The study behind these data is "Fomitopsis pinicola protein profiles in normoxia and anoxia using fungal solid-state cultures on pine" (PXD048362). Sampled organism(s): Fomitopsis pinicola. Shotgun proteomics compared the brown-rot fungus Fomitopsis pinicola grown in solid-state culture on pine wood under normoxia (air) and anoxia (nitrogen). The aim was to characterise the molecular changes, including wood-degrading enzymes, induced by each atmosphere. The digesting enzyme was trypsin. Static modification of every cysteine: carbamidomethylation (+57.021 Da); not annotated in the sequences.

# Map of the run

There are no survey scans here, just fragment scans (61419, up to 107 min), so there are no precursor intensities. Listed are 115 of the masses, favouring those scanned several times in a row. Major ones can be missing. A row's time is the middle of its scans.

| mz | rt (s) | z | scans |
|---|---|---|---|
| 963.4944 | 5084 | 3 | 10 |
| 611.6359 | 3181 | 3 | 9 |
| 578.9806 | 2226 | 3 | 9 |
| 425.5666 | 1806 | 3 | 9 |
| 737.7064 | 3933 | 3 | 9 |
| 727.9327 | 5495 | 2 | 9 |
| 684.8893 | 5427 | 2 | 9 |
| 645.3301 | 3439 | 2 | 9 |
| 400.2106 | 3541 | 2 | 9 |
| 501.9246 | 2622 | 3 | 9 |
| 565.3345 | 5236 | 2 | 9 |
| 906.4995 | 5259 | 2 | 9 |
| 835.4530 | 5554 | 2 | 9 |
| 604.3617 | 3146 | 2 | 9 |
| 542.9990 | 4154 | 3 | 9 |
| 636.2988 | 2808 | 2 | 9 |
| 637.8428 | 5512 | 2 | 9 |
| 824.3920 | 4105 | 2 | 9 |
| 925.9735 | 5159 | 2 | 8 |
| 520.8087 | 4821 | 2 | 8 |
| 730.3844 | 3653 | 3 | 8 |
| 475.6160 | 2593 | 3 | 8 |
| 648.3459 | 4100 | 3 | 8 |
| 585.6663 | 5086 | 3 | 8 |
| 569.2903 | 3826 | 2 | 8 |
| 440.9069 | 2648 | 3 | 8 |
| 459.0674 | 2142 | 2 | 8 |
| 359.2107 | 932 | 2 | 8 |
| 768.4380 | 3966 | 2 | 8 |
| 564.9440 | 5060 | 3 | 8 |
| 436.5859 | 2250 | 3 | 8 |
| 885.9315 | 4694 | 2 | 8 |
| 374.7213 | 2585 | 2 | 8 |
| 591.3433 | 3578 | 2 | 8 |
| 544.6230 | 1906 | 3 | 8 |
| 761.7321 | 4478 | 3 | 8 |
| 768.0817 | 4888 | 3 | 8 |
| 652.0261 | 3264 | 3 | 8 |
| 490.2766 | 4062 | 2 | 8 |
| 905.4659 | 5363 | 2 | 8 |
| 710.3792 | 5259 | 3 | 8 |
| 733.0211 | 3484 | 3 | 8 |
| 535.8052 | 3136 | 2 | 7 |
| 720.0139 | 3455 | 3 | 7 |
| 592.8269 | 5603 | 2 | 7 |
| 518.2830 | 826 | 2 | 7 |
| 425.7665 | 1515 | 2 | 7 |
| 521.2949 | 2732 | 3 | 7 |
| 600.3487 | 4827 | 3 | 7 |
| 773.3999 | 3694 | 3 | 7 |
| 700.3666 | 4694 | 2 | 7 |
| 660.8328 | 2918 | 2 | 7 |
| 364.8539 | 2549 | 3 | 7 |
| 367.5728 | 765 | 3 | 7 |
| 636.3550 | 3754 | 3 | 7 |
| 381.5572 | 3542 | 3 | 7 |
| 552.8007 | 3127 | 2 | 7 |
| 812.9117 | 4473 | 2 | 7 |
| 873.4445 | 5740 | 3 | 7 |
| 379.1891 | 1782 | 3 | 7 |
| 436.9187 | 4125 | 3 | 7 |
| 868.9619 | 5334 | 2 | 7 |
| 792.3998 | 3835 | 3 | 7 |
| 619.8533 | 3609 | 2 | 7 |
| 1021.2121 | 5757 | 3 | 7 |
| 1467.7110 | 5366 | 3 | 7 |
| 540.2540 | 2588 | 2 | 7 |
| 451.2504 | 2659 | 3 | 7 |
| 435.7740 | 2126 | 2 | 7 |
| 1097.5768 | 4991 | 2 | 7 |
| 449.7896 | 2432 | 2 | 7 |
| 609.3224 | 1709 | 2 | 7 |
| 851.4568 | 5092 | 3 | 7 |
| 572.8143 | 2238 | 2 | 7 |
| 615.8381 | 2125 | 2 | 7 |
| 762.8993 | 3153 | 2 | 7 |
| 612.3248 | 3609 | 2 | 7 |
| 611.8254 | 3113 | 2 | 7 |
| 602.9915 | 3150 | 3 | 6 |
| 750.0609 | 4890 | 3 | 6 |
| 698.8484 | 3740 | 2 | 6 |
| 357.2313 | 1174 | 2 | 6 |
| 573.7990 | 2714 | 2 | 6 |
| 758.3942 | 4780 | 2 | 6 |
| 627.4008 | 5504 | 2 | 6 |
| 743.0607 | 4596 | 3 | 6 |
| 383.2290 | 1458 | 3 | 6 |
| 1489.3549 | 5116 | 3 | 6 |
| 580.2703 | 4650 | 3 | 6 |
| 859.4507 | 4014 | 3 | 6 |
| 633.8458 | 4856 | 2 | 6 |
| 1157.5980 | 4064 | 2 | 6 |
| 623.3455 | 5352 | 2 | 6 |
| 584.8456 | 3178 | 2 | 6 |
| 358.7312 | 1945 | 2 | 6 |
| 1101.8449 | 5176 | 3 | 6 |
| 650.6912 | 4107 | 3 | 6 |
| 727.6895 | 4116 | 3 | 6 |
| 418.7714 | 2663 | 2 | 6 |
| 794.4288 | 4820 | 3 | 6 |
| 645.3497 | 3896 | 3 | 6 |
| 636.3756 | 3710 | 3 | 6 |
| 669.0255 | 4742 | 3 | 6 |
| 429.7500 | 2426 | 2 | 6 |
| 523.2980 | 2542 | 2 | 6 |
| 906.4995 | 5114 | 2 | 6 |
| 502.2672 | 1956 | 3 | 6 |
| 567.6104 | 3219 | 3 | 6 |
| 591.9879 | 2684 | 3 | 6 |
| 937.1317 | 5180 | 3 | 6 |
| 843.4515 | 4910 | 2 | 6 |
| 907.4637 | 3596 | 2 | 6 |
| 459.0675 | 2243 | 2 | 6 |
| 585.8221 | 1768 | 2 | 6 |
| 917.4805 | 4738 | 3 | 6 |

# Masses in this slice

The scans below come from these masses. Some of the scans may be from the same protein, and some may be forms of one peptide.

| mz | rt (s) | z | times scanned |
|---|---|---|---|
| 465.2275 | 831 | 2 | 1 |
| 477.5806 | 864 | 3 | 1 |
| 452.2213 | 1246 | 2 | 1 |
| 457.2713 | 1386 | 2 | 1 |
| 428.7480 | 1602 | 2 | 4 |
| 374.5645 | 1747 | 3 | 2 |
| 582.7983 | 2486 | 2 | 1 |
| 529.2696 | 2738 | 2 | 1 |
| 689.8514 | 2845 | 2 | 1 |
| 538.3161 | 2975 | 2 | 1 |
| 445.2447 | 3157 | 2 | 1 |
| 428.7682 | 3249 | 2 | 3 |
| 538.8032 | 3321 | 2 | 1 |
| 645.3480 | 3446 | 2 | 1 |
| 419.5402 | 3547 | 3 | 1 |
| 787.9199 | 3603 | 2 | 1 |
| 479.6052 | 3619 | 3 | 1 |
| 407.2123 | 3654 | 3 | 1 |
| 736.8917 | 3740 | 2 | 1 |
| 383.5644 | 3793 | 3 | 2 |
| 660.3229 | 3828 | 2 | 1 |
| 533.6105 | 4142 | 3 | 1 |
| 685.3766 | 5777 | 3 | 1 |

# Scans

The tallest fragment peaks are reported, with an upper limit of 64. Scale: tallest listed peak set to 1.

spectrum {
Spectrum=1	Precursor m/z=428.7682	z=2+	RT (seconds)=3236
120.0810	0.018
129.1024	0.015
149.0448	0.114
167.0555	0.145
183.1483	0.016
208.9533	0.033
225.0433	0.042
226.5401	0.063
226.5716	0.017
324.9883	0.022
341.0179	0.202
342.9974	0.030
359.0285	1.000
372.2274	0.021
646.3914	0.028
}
Rank 1: LPPLAFAK
Assignment confidence: 90%
From: Helicase C-terminal domain-containing protein (FOMPIDRAFT_1142996, S8EI76, Fomitopsis schrenkii)
Assigned peaks: [(646.3914, "y6"), (372.2274, "y7²⁺"), (120.0810, "F immonium"), (183.1483, "a2"), (129.1024, "y1-H2O")]

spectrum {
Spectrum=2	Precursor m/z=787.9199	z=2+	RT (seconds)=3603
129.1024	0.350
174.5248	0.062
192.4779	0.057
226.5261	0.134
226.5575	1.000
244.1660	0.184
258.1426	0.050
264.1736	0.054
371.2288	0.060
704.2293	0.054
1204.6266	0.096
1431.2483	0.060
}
Rank 1: (ac)-SKLEYTPVEEIPK
Assignment confidence: 90%
From: Aldehyde dehydrogenase (FOMPIDRAFT_1055749, S8F429, Fomitopsis schrenkii)
Assigned peaks: [(129.1024, "y1-H2O"), (244.1660, "y2"), (1204.6266, "y10"), (371.2288, "b3"), (258.1426, "b2")]

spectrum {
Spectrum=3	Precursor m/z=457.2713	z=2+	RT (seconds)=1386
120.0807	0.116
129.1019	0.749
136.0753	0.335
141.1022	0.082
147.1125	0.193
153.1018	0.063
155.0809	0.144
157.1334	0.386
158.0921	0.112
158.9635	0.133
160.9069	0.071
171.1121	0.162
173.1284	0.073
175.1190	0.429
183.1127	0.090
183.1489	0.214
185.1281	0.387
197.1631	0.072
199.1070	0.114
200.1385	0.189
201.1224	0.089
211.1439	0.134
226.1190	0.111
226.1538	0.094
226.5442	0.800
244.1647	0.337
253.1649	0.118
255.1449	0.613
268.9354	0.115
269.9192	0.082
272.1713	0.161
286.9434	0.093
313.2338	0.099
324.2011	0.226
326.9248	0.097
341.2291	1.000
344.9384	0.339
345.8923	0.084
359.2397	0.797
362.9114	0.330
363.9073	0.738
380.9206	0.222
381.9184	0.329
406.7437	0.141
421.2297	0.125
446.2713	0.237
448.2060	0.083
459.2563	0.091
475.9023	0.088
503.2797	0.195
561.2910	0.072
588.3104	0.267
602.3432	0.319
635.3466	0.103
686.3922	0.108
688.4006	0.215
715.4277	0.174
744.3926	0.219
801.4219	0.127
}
Rank 1: TPLVSATPK
Assignment confidence: 90%
From: AP-3 complex subunit delta (FOMPIDRAFT_1022378, S8FYU2, Fomitopsis schrenkii)
Assigned peaks: [(129.1019, "y1-H2O"), (244.1647, "y2"), (602.3432, "y6"), (503.2797, "y5"), (147.1125, "y1"), (715.4277, "y7"), (171.1121, "a2"), (406.7437, "y8²⁺"), (199.1070, "b2"), (226.1538, "y2-H2O")]

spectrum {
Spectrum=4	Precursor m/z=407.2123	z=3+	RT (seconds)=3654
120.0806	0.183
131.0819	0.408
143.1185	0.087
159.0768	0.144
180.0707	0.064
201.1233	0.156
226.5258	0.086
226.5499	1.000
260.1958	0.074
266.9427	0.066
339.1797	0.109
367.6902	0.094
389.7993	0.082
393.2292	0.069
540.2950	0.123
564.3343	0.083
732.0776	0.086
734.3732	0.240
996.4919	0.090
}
Rank 1: SAVDIGHFFAR
Assignment confidence: 99%
From: Zn(2)-C6 fungal-type domain-containing protein (FOMPIDRAFT_1038716, S8F7H3, Fomitopsis schrenkii)
Assigned peaks: [(131.0819, "a2"), (734.3732, "y6"), (120.0806, "F immonium"), (159.0768, "b2"), (540.2950, "y4"), (339.1797, "y5²⁺"), (367.6902, "y6²⁺"), (393.2292, "y3")]

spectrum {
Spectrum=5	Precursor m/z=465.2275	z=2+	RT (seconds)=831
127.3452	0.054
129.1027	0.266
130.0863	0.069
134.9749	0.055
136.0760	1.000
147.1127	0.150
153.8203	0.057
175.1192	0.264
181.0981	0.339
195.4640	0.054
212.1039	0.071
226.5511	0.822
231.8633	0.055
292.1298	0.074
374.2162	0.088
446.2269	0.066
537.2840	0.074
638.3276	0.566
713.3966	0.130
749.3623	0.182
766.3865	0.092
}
Rank 1: YQTYAQR
Assignment confidence: 99%
From: F-box domain-containing protein (FOMPIDRAFT_87923, S8EEQ6, Fomitopsis schrenkii)
Assigned peaks: [(136.0760, "Y immonium"), (638.3276, "y5"), (175.1192, "y1"), (749.3623, "y6-NH3"), (766.3865, "y6"), (374.2162, "y3"), (292.1298, "b2"), (537.2840, "y4")]

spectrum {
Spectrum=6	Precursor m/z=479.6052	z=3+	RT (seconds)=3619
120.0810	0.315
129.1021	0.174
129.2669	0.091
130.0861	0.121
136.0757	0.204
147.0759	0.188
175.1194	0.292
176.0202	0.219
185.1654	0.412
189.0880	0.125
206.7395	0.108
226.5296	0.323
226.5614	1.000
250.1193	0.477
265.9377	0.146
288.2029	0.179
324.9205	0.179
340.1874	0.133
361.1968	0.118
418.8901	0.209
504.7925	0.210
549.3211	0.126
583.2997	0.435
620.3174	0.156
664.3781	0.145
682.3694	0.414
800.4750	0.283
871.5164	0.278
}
Rank 1: VISEHALNVLWR
Assignment confidence: 90%
From: F-box domain-containing protein (FOMPIDRAFT_87923, S8EEQ6, Fomitopsis schrenkii)
Assigned peaks: [(185.1654, "a2"), (175.1194, "y1"), (800.4750, "y6"), (871.5164, "y7"), (504.7925, "y8²⁺"), (361.1968, "y2")]

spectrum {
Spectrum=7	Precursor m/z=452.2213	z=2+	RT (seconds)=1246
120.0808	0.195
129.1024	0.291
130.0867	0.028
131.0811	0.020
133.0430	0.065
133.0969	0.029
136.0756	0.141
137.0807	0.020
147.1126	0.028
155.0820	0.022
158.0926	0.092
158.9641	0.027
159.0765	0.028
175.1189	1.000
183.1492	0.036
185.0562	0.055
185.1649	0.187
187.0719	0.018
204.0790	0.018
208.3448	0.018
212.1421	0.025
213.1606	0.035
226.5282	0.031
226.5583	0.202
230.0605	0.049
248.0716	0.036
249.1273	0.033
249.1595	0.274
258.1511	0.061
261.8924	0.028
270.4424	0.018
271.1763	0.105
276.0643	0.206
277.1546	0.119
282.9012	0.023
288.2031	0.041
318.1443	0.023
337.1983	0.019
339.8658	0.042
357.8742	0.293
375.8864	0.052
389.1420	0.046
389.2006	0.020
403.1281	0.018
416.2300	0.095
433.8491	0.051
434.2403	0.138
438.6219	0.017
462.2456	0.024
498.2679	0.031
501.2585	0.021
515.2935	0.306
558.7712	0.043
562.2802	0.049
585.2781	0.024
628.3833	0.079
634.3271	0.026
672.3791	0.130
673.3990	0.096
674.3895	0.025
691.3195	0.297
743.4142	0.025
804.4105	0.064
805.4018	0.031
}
Rank 1: CDLPTAAR
Assignment confidence: 90%
From: Aldehyde dehydrogenase (FOMPIDRAFT_1055749, S8F429, Fomitopsis schrenkii)
Assigned peaks: [(175.1189, "y1"), (515.2935, "y5"), (276.0643, "b2"), (158.0926, "y1-NH3"), (628.3833, "y6"), (133.0430, "a1"), (258.1511, "y5²⁺"), (389.1420, "b3"), (248.0716, "a2"), (498.2679, "y5-NH3"), (743.4142, "y7")]

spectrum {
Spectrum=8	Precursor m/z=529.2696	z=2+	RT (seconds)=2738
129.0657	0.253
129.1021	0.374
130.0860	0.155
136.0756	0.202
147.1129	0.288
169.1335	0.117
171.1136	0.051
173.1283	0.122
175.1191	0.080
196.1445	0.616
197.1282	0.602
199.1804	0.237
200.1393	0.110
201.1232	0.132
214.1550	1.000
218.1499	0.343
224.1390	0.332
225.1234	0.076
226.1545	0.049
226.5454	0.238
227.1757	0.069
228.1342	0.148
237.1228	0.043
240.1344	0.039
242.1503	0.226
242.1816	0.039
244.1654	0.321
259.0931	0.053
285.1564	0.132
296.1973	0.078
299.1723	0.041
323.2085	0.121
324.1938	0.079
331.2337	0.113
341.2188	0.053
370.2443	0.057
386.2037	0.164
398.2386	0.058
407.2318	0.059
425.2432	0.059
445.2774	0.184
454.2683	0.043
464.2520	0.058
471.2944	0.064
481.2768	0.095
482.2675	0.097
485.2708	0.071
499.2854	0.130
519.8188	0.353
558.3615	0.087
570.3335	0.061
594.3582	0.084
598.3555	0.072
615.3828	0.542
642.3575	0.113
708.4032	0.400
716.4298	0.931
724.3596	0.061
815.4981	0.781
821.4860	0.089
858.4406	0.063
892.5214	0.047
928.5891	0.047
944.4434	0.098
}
Rank 1: IGYSADYLR
Assignment confidence: 90%
From: Helicase C-terminal domain-containing protein (FOMPIDRAFT_1142996, S8EI76, Fomitopsis schrenkii)
Assigned peaks: [(136.0756, "Y immonium"), (944.4434, "y8"), (175.1191, "y1"), (724.3596, "y6"), (171.1136, "b2")]
Probably mixed in: QIVTGLNIAK (2+), giving y1 147.1129, y2 218.1499, b2 242.1503, y3 331.2337, b3 341.2188, y4 445.2774, b5 499.2854, y5 558.3615, y6 615.3828, y7 716.4298, y8 815.4981, y9 928.5891

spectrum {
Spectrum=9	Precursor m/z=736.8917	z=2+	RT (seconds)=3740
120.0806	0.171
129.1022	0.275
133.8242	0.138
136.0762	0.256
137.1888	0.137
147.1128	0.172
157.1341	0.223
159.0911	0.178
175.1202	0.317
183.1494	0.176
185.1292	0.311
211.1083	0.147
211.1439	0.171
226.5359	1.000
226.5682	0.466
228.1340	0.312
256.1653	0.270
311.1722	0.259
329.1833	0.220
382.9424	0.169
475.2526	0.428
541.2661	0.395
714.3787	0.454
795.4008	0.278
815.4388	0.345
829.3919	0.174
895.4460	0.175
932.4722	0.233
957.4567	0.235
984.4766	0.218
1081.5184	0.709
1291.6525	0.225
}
Rank 1: LAAFLQDPDQNLK
Assignment confidence: 99%
From: AP-3 complex subunit delta (FOMPIDRAFT_1022378, S8FYU2, Fomitopsis schrenkii)
Assigned peaks: [(1081.5184, "b10-H2O"), (714.3787, "y6"), (185.1292, "b2"), (129.1022, "y1-H2O"), (256.1653, "b3"), (957.4567, "y8"), (157.1341, "a2"), (829.3919, "y7"), (147.1128, "y1"), (120.0806, "F immonium")]

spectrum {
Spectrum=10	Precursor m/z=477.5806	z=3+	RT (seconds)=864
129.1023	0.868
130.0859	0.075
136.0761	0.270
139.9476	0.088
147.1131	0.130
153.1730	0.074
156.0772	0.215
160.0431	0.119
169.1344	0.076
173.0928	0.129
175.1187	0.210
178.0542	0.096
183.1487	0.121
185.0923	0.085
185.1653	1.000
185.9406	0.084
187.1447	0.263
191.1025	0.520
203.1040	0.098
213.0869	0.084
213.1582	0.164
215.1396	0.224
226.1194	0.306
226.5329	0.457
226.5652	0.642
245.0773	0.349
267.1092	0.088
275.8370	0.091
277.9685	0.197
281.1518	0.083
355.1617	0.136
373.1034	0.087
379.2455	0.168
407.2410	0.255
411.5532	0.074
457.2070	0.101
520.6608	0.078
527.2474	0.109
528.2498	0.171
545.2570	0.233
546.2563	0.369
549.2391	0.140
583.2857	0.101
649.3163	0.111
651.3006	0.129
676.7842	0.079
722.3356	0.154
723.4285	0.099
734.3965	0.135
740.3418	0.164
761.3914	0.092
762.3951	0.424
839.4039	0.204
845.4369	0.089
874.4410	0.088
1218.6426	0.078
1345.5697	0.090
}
Rank 1: no reliable match

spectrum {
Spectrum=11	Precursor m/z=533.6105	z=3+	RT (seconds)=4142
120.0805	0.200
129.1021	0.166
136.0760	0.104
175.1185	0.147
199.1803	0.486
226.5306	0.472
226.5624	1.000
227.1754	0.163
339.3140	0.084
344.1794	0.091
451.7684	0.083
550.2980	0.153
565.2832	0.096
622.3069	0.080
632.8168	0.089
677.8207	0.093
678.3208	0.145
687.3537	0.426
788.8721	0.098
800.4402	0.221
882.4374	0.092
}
Rank 1: LIENDDVLHEVFR
Assignment confidence: 99%
From: F-box domain-containing protein (FOMPIDRAFT_87923, S8EEQ6, Fomitopsis schrenkii)
Assigned peaks: [(199.1803, "a2"), (687.3537, "y5"), (800.4402, "y6"), (120.0805, "F immonium"), (227.1754, "b2"), (550.2980, "y4"), (175.1185, "y1"), (678.3208, "y11-NH3²⁺"), (565.2832, "y9²⁺"), (677.8207, "y11-H2O²⁺"), (344.1794, "y5²⁺"), (622.3069, "y10²⁺")]

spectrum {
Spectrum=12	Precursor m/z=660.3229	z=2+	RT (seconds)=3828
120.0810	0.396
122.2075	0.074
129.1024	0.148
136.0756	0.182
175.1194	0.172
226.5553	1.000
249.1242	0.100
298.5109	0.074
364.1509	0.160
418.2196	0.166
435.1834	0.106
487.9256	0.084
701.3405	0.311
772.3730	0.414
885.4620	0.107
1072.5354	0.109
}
Rank 1: FTDAIAPADWGR
Assignment confidence: 99%
From: F-box domain-containing protein (FOMPIDRAFT_87923, S8EEQ6, Fomitopsis schrenkii)
Assigned peaks: [(772.3730, "y7"), (120.0810, "F immonium"), (701.3405, "y6"), (175.1194, "y1"), (418.2196, "y3"), (364.1509, "b3"), (885.4620, "y8"), (435.1834, "b4"), (249.1242, "b2")]

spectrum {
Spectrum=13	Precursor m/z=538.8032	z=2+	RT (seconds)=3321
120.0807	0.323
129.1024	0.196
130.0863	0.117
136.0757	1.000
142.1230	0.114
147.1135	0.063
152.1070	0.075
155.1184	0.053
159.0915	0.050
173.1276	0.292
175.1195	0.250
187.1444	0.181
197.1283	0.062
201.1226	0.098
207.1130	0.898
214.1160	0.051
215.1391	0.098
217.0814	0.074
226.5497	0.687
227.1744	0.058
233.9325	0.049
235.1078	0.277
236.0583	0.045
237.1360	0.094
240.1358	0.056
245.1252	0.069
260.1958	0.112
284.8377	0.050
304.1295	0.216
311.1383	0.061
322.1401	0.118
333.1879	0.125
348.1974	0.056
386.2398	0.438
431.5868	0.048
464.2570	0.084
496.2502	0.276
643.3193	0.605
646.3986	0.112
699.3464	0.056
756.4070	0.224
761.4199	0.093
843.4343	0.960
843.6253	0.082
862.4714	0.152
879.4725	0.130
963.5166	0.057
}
Rank 1: LTTDFLPAAK
Assignment confidence: 99%
From: Helicase C-terminal domain-containing protein (FOMPIDRAFT_1142996, S8EI76, Fomitopsis schrenkii)
Assigned peaks: [(386.2398, "y4"), (120.0807, "F immonium"), (129.1024, "y1-H2O"), (187.1444, "a2"), (862.4714, "y8"), (130.0863, "y1-NH3"), (646.3986, "y6"), (201.1226, "y2-NH3"), (215.1391, "b2"), (761.4199, "y7"), (147.1135, "y1"), (197.1283, "b2-H2O"), (963.5166, "y9")]
Probably mixed in: AYSLFYASR (2+), giving y1 175.1195, b2 235.1078, b3 322.1401, y3 333.1879, y4 496.2502, y5 643.3193, y6 756.4070, y7 843.4343

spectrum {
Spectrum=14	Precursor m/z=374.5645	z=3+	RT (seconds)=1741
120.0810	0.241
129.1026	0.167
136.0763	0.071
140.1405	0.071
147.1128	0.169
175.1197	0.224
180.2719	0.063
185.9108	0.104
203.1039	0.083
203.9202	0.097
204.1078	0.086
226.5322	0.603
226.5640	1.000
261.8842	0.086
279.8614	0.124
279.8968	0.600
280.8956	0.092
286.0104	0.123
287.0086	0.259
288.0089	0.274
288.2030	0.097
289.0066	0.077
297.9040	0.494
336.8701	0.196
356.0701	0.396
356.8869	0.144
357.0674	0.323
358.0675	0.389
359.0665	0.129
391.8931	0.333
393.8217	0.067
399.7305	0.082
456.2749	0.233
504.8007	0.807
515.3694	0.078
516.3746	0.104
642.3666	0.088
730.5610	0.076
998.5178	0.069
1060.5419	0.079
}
Rank 1: IPLRPEQLR
Assignment confidence: 99%
From: Helicase C-terminal domain-containing protein (FOMPIDRAFT_1142996, S8EI76, Fomitopsis schrenkii)
Assigned peaks: [(504.8007, "y8²⁺"), (456.2749, "y7²⁺"), (175.1197, "y1"), (336.8701, "y8³⁺"), (288.2030, "y2"), (642.3666, "y5"), (399.7305, "y6²⁺")]

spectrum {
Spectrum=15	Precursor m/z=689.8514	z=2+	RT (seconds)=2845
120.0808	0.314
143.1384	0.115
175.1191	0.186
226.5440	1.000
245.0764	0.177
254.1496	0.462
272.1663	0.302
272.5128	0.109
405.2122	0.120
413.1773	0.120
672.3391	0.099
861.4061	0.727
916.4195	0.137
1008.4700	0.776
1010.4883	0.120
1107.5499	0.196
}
Rank 1: GTIVFGGQVDTER
Assignment confidence: 90%
From: Aldehyde dehydrogenase (FOMPIDRAFT_1055749, S8F429, Fomitopsis schrenkii)
Assigned peaks: [(1008.4700, "y9"), (861.4061, "y8"), (254.1496, "b3-H2O"), (120.0808, "F immonium"), (1107.5499, "y10"), (175.1191, "y1"), (405.2122, "y3")]

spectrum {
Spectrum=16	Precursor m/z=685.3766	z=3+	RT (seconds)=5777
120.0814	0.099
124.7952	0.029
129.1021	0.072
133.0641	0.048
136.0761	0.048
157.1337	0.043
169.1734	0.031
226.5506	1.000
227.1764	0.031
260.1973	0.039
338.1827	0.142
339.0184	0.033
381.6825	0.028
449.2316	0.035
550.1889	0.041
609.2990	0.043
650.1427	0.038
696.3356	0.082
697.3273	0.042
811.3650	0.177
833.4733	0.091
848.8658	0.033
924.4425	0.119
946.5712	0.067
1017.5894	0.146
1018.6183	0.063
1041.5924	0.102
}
Rank 1: KLIETTFLALLDSGVDYR
Assignment confidence: 90%
From: Polyketide synthase (DAEQUDRAFT_752280, A0A165MSR6, Daedalea quercina)
Assigned peaks: [(811.3650, "y7"), (1017.5894, "b9"), (338.1827, "y2"), (924.4425, "y8"), (120.0814, "F immonium"), (833.4733, "b7"), (696.3356, "y6"), (946.5712, "b8"), (136.0761, "Y immonium"), (609.2990, "y5")]

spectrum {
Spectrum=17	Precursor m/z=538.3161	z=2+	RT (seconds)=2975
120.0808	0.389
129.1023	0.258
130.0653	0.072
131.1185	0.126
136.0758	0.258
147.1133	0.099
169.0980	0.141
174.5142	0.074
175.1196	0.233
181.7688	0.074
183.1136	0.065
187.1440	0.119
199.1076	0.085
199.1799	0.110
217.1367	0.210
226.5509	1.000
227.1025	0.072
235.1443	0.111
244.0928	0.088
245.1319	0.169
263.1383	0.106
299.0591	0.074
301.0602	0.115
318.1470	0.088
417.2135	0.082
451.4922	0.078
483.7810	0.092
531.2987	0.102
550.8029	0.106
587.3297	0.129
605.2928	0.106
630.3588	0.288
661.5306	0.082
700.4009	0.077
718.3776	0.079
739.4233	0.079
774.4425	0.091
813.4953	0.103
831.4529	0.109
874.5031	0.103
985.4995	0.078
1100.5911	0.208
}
Rank 1: VYLLAVNQR
Assignment confidence: 99%
From: Helicase C-terminal domain-containing protein (FOMPIDRAFT_1142996, S8EI76, Fomitopsis schrenkii)
Assigned peaks: [(136.0758, "Y immonium"), (175.1196, "y1"), (245.1319, "b2-H2O"), (587.3297, "y5"), (235.1443, "a2"), (263.1383, "b2"), (813.4953, "y7"), (417.2135, "y3"), (700.4009, "y6")]

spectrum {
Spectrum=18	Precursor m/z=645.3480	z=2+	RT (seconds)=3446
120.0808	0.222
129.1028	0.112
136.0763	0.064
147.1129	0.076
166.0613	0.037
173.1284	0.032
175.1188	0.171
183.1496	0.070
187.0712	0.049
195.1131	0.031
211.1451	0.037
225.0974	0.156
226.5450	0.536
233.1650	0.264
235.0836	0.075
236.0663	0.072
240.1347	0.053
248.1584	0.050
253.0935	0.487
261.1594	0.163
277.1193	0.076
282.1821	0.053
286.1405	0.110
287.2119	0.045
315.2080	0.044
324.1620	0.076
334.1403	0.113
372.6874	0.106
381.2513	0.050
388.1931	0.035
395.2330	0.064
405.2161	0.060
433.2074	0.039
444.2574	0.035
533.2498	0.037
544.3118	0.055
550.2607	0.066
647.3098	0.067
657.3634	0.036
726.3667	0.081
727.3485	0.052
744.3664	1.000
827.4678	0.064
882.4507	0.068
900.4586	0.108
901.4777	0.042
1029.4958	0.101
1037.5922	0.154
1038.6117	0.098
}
Rank 1: DHPLAVYVFTK
Assignment confidence: 99%
From: Aldehyde dehydrogenase (FOMPIDRAFT_1055749, S8F429, Fomitopsis schrenkii)
Assigned peaks: [(253.0935, "b2"), (120.0808, "F immonium"), (225.0974, "a2"), (1037.5922, "y9"), (129.1028, "y1-H2O"), (147.1129, "y1"), (235.0836, "b2-H2O"), (395.2330, "y3"), (136.0763, "Y immonium"), (827.4678, "y7"), (544.3118, "internal PLAVY"), (282.1821, "internal PLA"), (381.2513, "internal PLAV"), (248.1584, "y2"), (657.3634, "y5")]
Probably mixed in: LFEGVPPPYDR (2+), giving y1 175.1188, b2 261.1594, y4 550.2607, y6 744.3664, y8 900.4586, y9 1029.4958

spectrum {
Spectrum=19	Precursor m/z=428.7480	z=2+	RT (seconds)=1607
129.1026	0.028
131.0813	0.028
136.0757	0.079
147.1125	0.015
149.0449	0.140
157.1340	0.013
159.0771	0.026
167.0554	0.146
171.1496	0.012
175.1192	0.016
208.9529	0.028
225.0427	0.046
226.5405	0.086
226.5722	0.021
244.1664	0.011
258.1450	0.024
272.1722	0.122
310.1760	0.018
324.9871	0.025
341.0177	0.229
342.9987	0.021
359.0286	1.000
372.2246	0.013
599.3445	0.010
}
Rank 1: SAVVIDPR
Assignment confidence: 90%
From: Aldehyde dehydrogenase (FOMPIDRAFT_1055749, S8F429, Fomitopsis schrenkii)
Assigned peaks: [(272.1722, "y2"), (131.0813, "a2"), (159.0771, "b2"), (258.1450, "b3"), (175.1192, "y1")]

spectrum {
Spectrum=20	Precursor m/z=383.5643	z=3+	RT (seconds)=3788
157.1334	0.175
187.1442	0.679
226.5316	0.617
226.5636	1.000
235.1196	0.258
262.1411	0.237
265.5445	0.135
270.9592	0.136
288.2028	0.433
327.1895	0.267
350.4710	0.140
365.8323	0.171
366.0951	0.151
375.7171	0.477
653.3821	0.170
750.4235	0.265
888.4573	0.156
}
Rank 1: TLALPHLDLR
Assignment confidence: 60%
Also possible: TLALPHIDLR (prob. 30%)
I/L variants: identical fragment masses.
From: F-box domain-containing protein (FOMPIDRAFT_87923, S8EEQ6, Fomitopsis schrenkii)
Assigned peaks for the leading candidate: [(187.1442, "a2"), (375.7171, "y6²⁺"), (288.2028, "y2"), (327.1895, "y5²⁺"), (750.4235, "y6"), (235.1196, "internal PH"), (653.3821, "y5")]

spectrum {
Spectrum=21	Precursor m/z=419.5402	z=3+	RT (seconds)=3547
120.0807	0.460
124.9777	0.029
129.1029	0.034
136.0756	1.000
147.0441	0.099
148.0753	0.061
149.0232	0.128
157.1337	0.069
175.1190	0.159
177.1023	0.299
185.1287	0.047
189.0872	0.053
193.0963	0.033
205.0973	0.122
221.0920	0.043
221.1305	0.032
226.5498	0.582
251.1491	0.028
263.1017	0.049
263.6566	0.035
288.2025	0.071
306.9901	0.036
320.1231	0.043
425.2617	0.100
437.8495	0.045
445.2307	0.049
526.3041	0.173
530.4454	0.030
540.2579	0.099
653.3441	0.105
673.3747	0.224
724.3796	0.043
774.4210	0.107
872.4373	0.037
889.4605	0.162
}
Rank 1: YGFDTFTHLR
Assignment confidence: 99%
From: Aldehyde dehydrogenase (FOMPIDRAFT_1055749, S8F429, Fomitopsis schrenkii)
Assigned peaks: [(136.0756, "Y immonium"), (120.0807, "F immonium"), (177.1023, "internal GF-CO"), (673.3747, "y5"), (526.3041, "y4"), (889.4605, "y7"), (175.1190, "y1"), (205.0973, "internal GF"), (774.4210, "y6"), (425.2617, "y3"), (288.2025, "y2"), (445.2307, "y7²⁺"), (263.1017, "internal FD"), (320.1231, "internal GFD"), (221.0920, "b2"), (872.4373, "y7-NH3"), (263.6566, "y4²⁺"), (193.0963, "a2"), (251.1491, "internal HL")]

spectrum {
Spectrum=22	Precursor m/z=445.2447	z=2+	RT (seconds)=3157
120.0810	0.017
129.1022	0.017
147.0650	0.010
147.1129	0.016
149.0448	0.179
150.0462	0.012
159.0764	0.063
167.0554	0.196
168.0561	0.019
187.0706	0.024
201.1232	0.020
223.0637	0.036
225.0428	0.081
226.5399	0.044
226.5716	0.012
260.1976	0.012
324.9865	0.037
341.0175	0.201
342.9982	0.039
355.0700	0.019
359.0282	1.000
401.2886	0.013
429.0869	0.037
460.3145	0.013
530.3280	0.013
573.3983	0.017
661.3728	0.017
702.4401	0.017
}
Rank 1: EVMELLR
Assignment confidence: 75%
From: F-box domain-containing protein (FOMPIDRAFT_87923, S8EEQ6, Fomitopsis schrenkii), if the peptide is right
Assigned peaks: [(201.1232, "a2"), (661.3728, "y5"), (401.2886, "y3"), (530.3280, "y4")]

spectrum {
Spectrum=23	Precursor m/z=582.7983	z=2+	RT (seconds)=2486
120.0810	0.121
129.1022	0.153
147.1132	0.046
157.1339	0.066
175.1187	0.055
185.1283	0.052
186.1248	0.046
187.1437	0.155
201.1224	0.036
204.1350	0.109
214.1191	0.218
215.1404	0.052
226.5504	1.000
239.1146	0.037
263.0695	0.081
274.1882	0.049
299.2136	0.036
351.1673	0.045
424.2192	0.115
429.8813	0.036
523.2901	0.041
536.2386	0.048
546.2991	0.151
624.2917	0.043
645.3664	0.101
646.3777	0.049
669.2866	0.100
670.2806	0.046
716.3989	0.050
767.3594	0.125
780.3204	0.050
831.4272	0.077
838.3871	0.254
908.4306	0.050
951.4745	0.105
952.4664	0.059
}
Rank 1: GGVLADEVGYGK
Assignment confidence: 99%
From: Helicase C-terminal domain-containing protein (FOMPIDRAFT_1142996, S8EI76, Fomitopsis schrenkii)
Assigned peaks: [(838.3871, "y8"), (214.1191, "b3"), (129.1022, "y1-H2O"), (767.3594, "y7"), (424.2192, "y4"), (204.1350, "y2"), (951.4745, "y9"), (147.1132, "y1"), (186.1248, "a3"), (523.2901, "y5")]

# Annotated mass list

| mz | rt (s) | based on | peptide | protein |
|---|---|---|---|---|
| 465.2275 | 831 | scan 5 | YQTYAQR | F-box domain-containing protein (S8EEQ6) |
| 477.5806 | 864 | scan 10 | no label | - |
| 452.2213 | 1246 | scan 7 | CDLPTAAR | Aldehyde dehydrogenase (S8F429) |
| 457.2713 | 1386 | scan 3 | TPLVSATPK | AP-3 complex subunit delta (S8FYU2) |
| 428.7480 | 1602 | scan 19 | SAVVIDPR | Aldehyde dehydrogenase (S8F429) |
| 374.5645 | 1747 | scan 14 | IPLRPEQLR | Helicase C-terminal domain-containing protein (S8EI76) |
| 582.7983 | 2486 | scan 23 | GGVLADEVGYGK | Helicase C-terminal domain-containing protein (S8EI76) |
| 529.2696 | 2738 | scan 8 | IGYSADYLR | Helicase C-terminal domain-containing protein (S8EI76) |
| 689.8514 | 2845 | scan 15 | GTIVFGGQVDTER | Aldehyde dehydrogenase (S8F429) |
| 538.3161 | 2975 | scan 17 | VYLLAVNQR | Helicase C-terminal domain-containing protein (S8EI76) |
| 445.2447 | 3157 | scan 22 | EVMELLR (uncertain) | F-box domain-containing protein (S8EEQ6), if the peptide is right |
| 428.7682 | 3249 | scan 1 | LPPLAFAK | Helicase C-terminal domain-containing protein (S8EI76) |
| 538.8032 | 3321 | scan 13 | LTTDFLPAAK | Helicase C-terminal domain-containing protein (S8EI76) |
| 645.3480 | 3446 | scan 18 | DHPLAVYVFTK | Aldehyde dehydrogenase (S8F429) |
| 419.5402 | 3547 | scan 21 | YGFDTFTHLR | Aldehyde dehydrogenase (S8F429) |
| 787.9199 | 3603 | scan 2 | (ac)-SKLEYTPVEEIPK | Aldehyde dehydrogenase (S8F429) |
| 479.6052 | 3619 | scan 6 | VISEHALNVLWR | F-box domain-containing protein (S8EEQ6) |
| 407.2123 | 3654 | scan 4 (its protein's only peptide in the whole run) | SAVDIGHFFAR | Zn(2)-C6 fungal-type domain-containing protein (S8F7H3) (rests on one peptide) |
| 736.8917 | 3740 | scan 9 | LAAFLQDPDQNLK | AP-3 complex subunit delta (S8FYU2) |
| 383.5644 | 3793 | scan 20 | TLALPHLDLR (I or L uncertain) | F-box domain-containing protein (S8EEQ6) |
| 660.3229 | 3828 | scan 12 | FTDAIAPADWGR | F-box domain-containing protein (S8EEQ6) |
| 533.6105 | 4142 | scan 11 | LIENDDVLHEVFR | F-box domain-containing protein (S8EEQ6) |
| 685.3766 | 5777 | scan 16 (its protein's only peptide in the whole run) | KLIETTFLALLDSGVDYR | Polyketide synthase (A0A165MSR6) (rests on one peptide) |

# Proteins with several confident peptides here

- Scans 1, 8, 13, 14, 17 and 23: 6 peptides of Helicase C-terminal domain-containing protein (FOMPIDRAFT_1142996, S8EI76, Fomitopsis schrenkii). These scans cover residues 262-270, 285-293, 641-648, 1114-1123, 1148-1156 and 1201-1212 of its 2211 residues.
- Scans 2, 7, 15, 18, 19 and 21: 6 peptides of Aldehyde dehydrogenase (FOMPIDRAFT_1055749, S8F429, Fomitopsis schrenkii). These scans cover residues 2-14, 223-238, 313-325, 371-381 and 429-438 of its 496 residues.
- Scans 3 and 9: 2 peptides of AP-3 complex subunit delta (FOMPIDRAFT_1022378, S8FYU2, Fomitopsis schrenkii). These scans cover residues 292-304 and 392-400 of its 919 residues.
- Scans 5, 6, 11, 12 and 20: 5 peptides of F-box domain-containing protein (FOMPIDRAFT_87923, S8EEQ6, Fomitopsis schrenkii). These scans cover residues 5-17, 52-63, 109-127 and 451-460 of its 565 residues. Scan 22 may belong here too.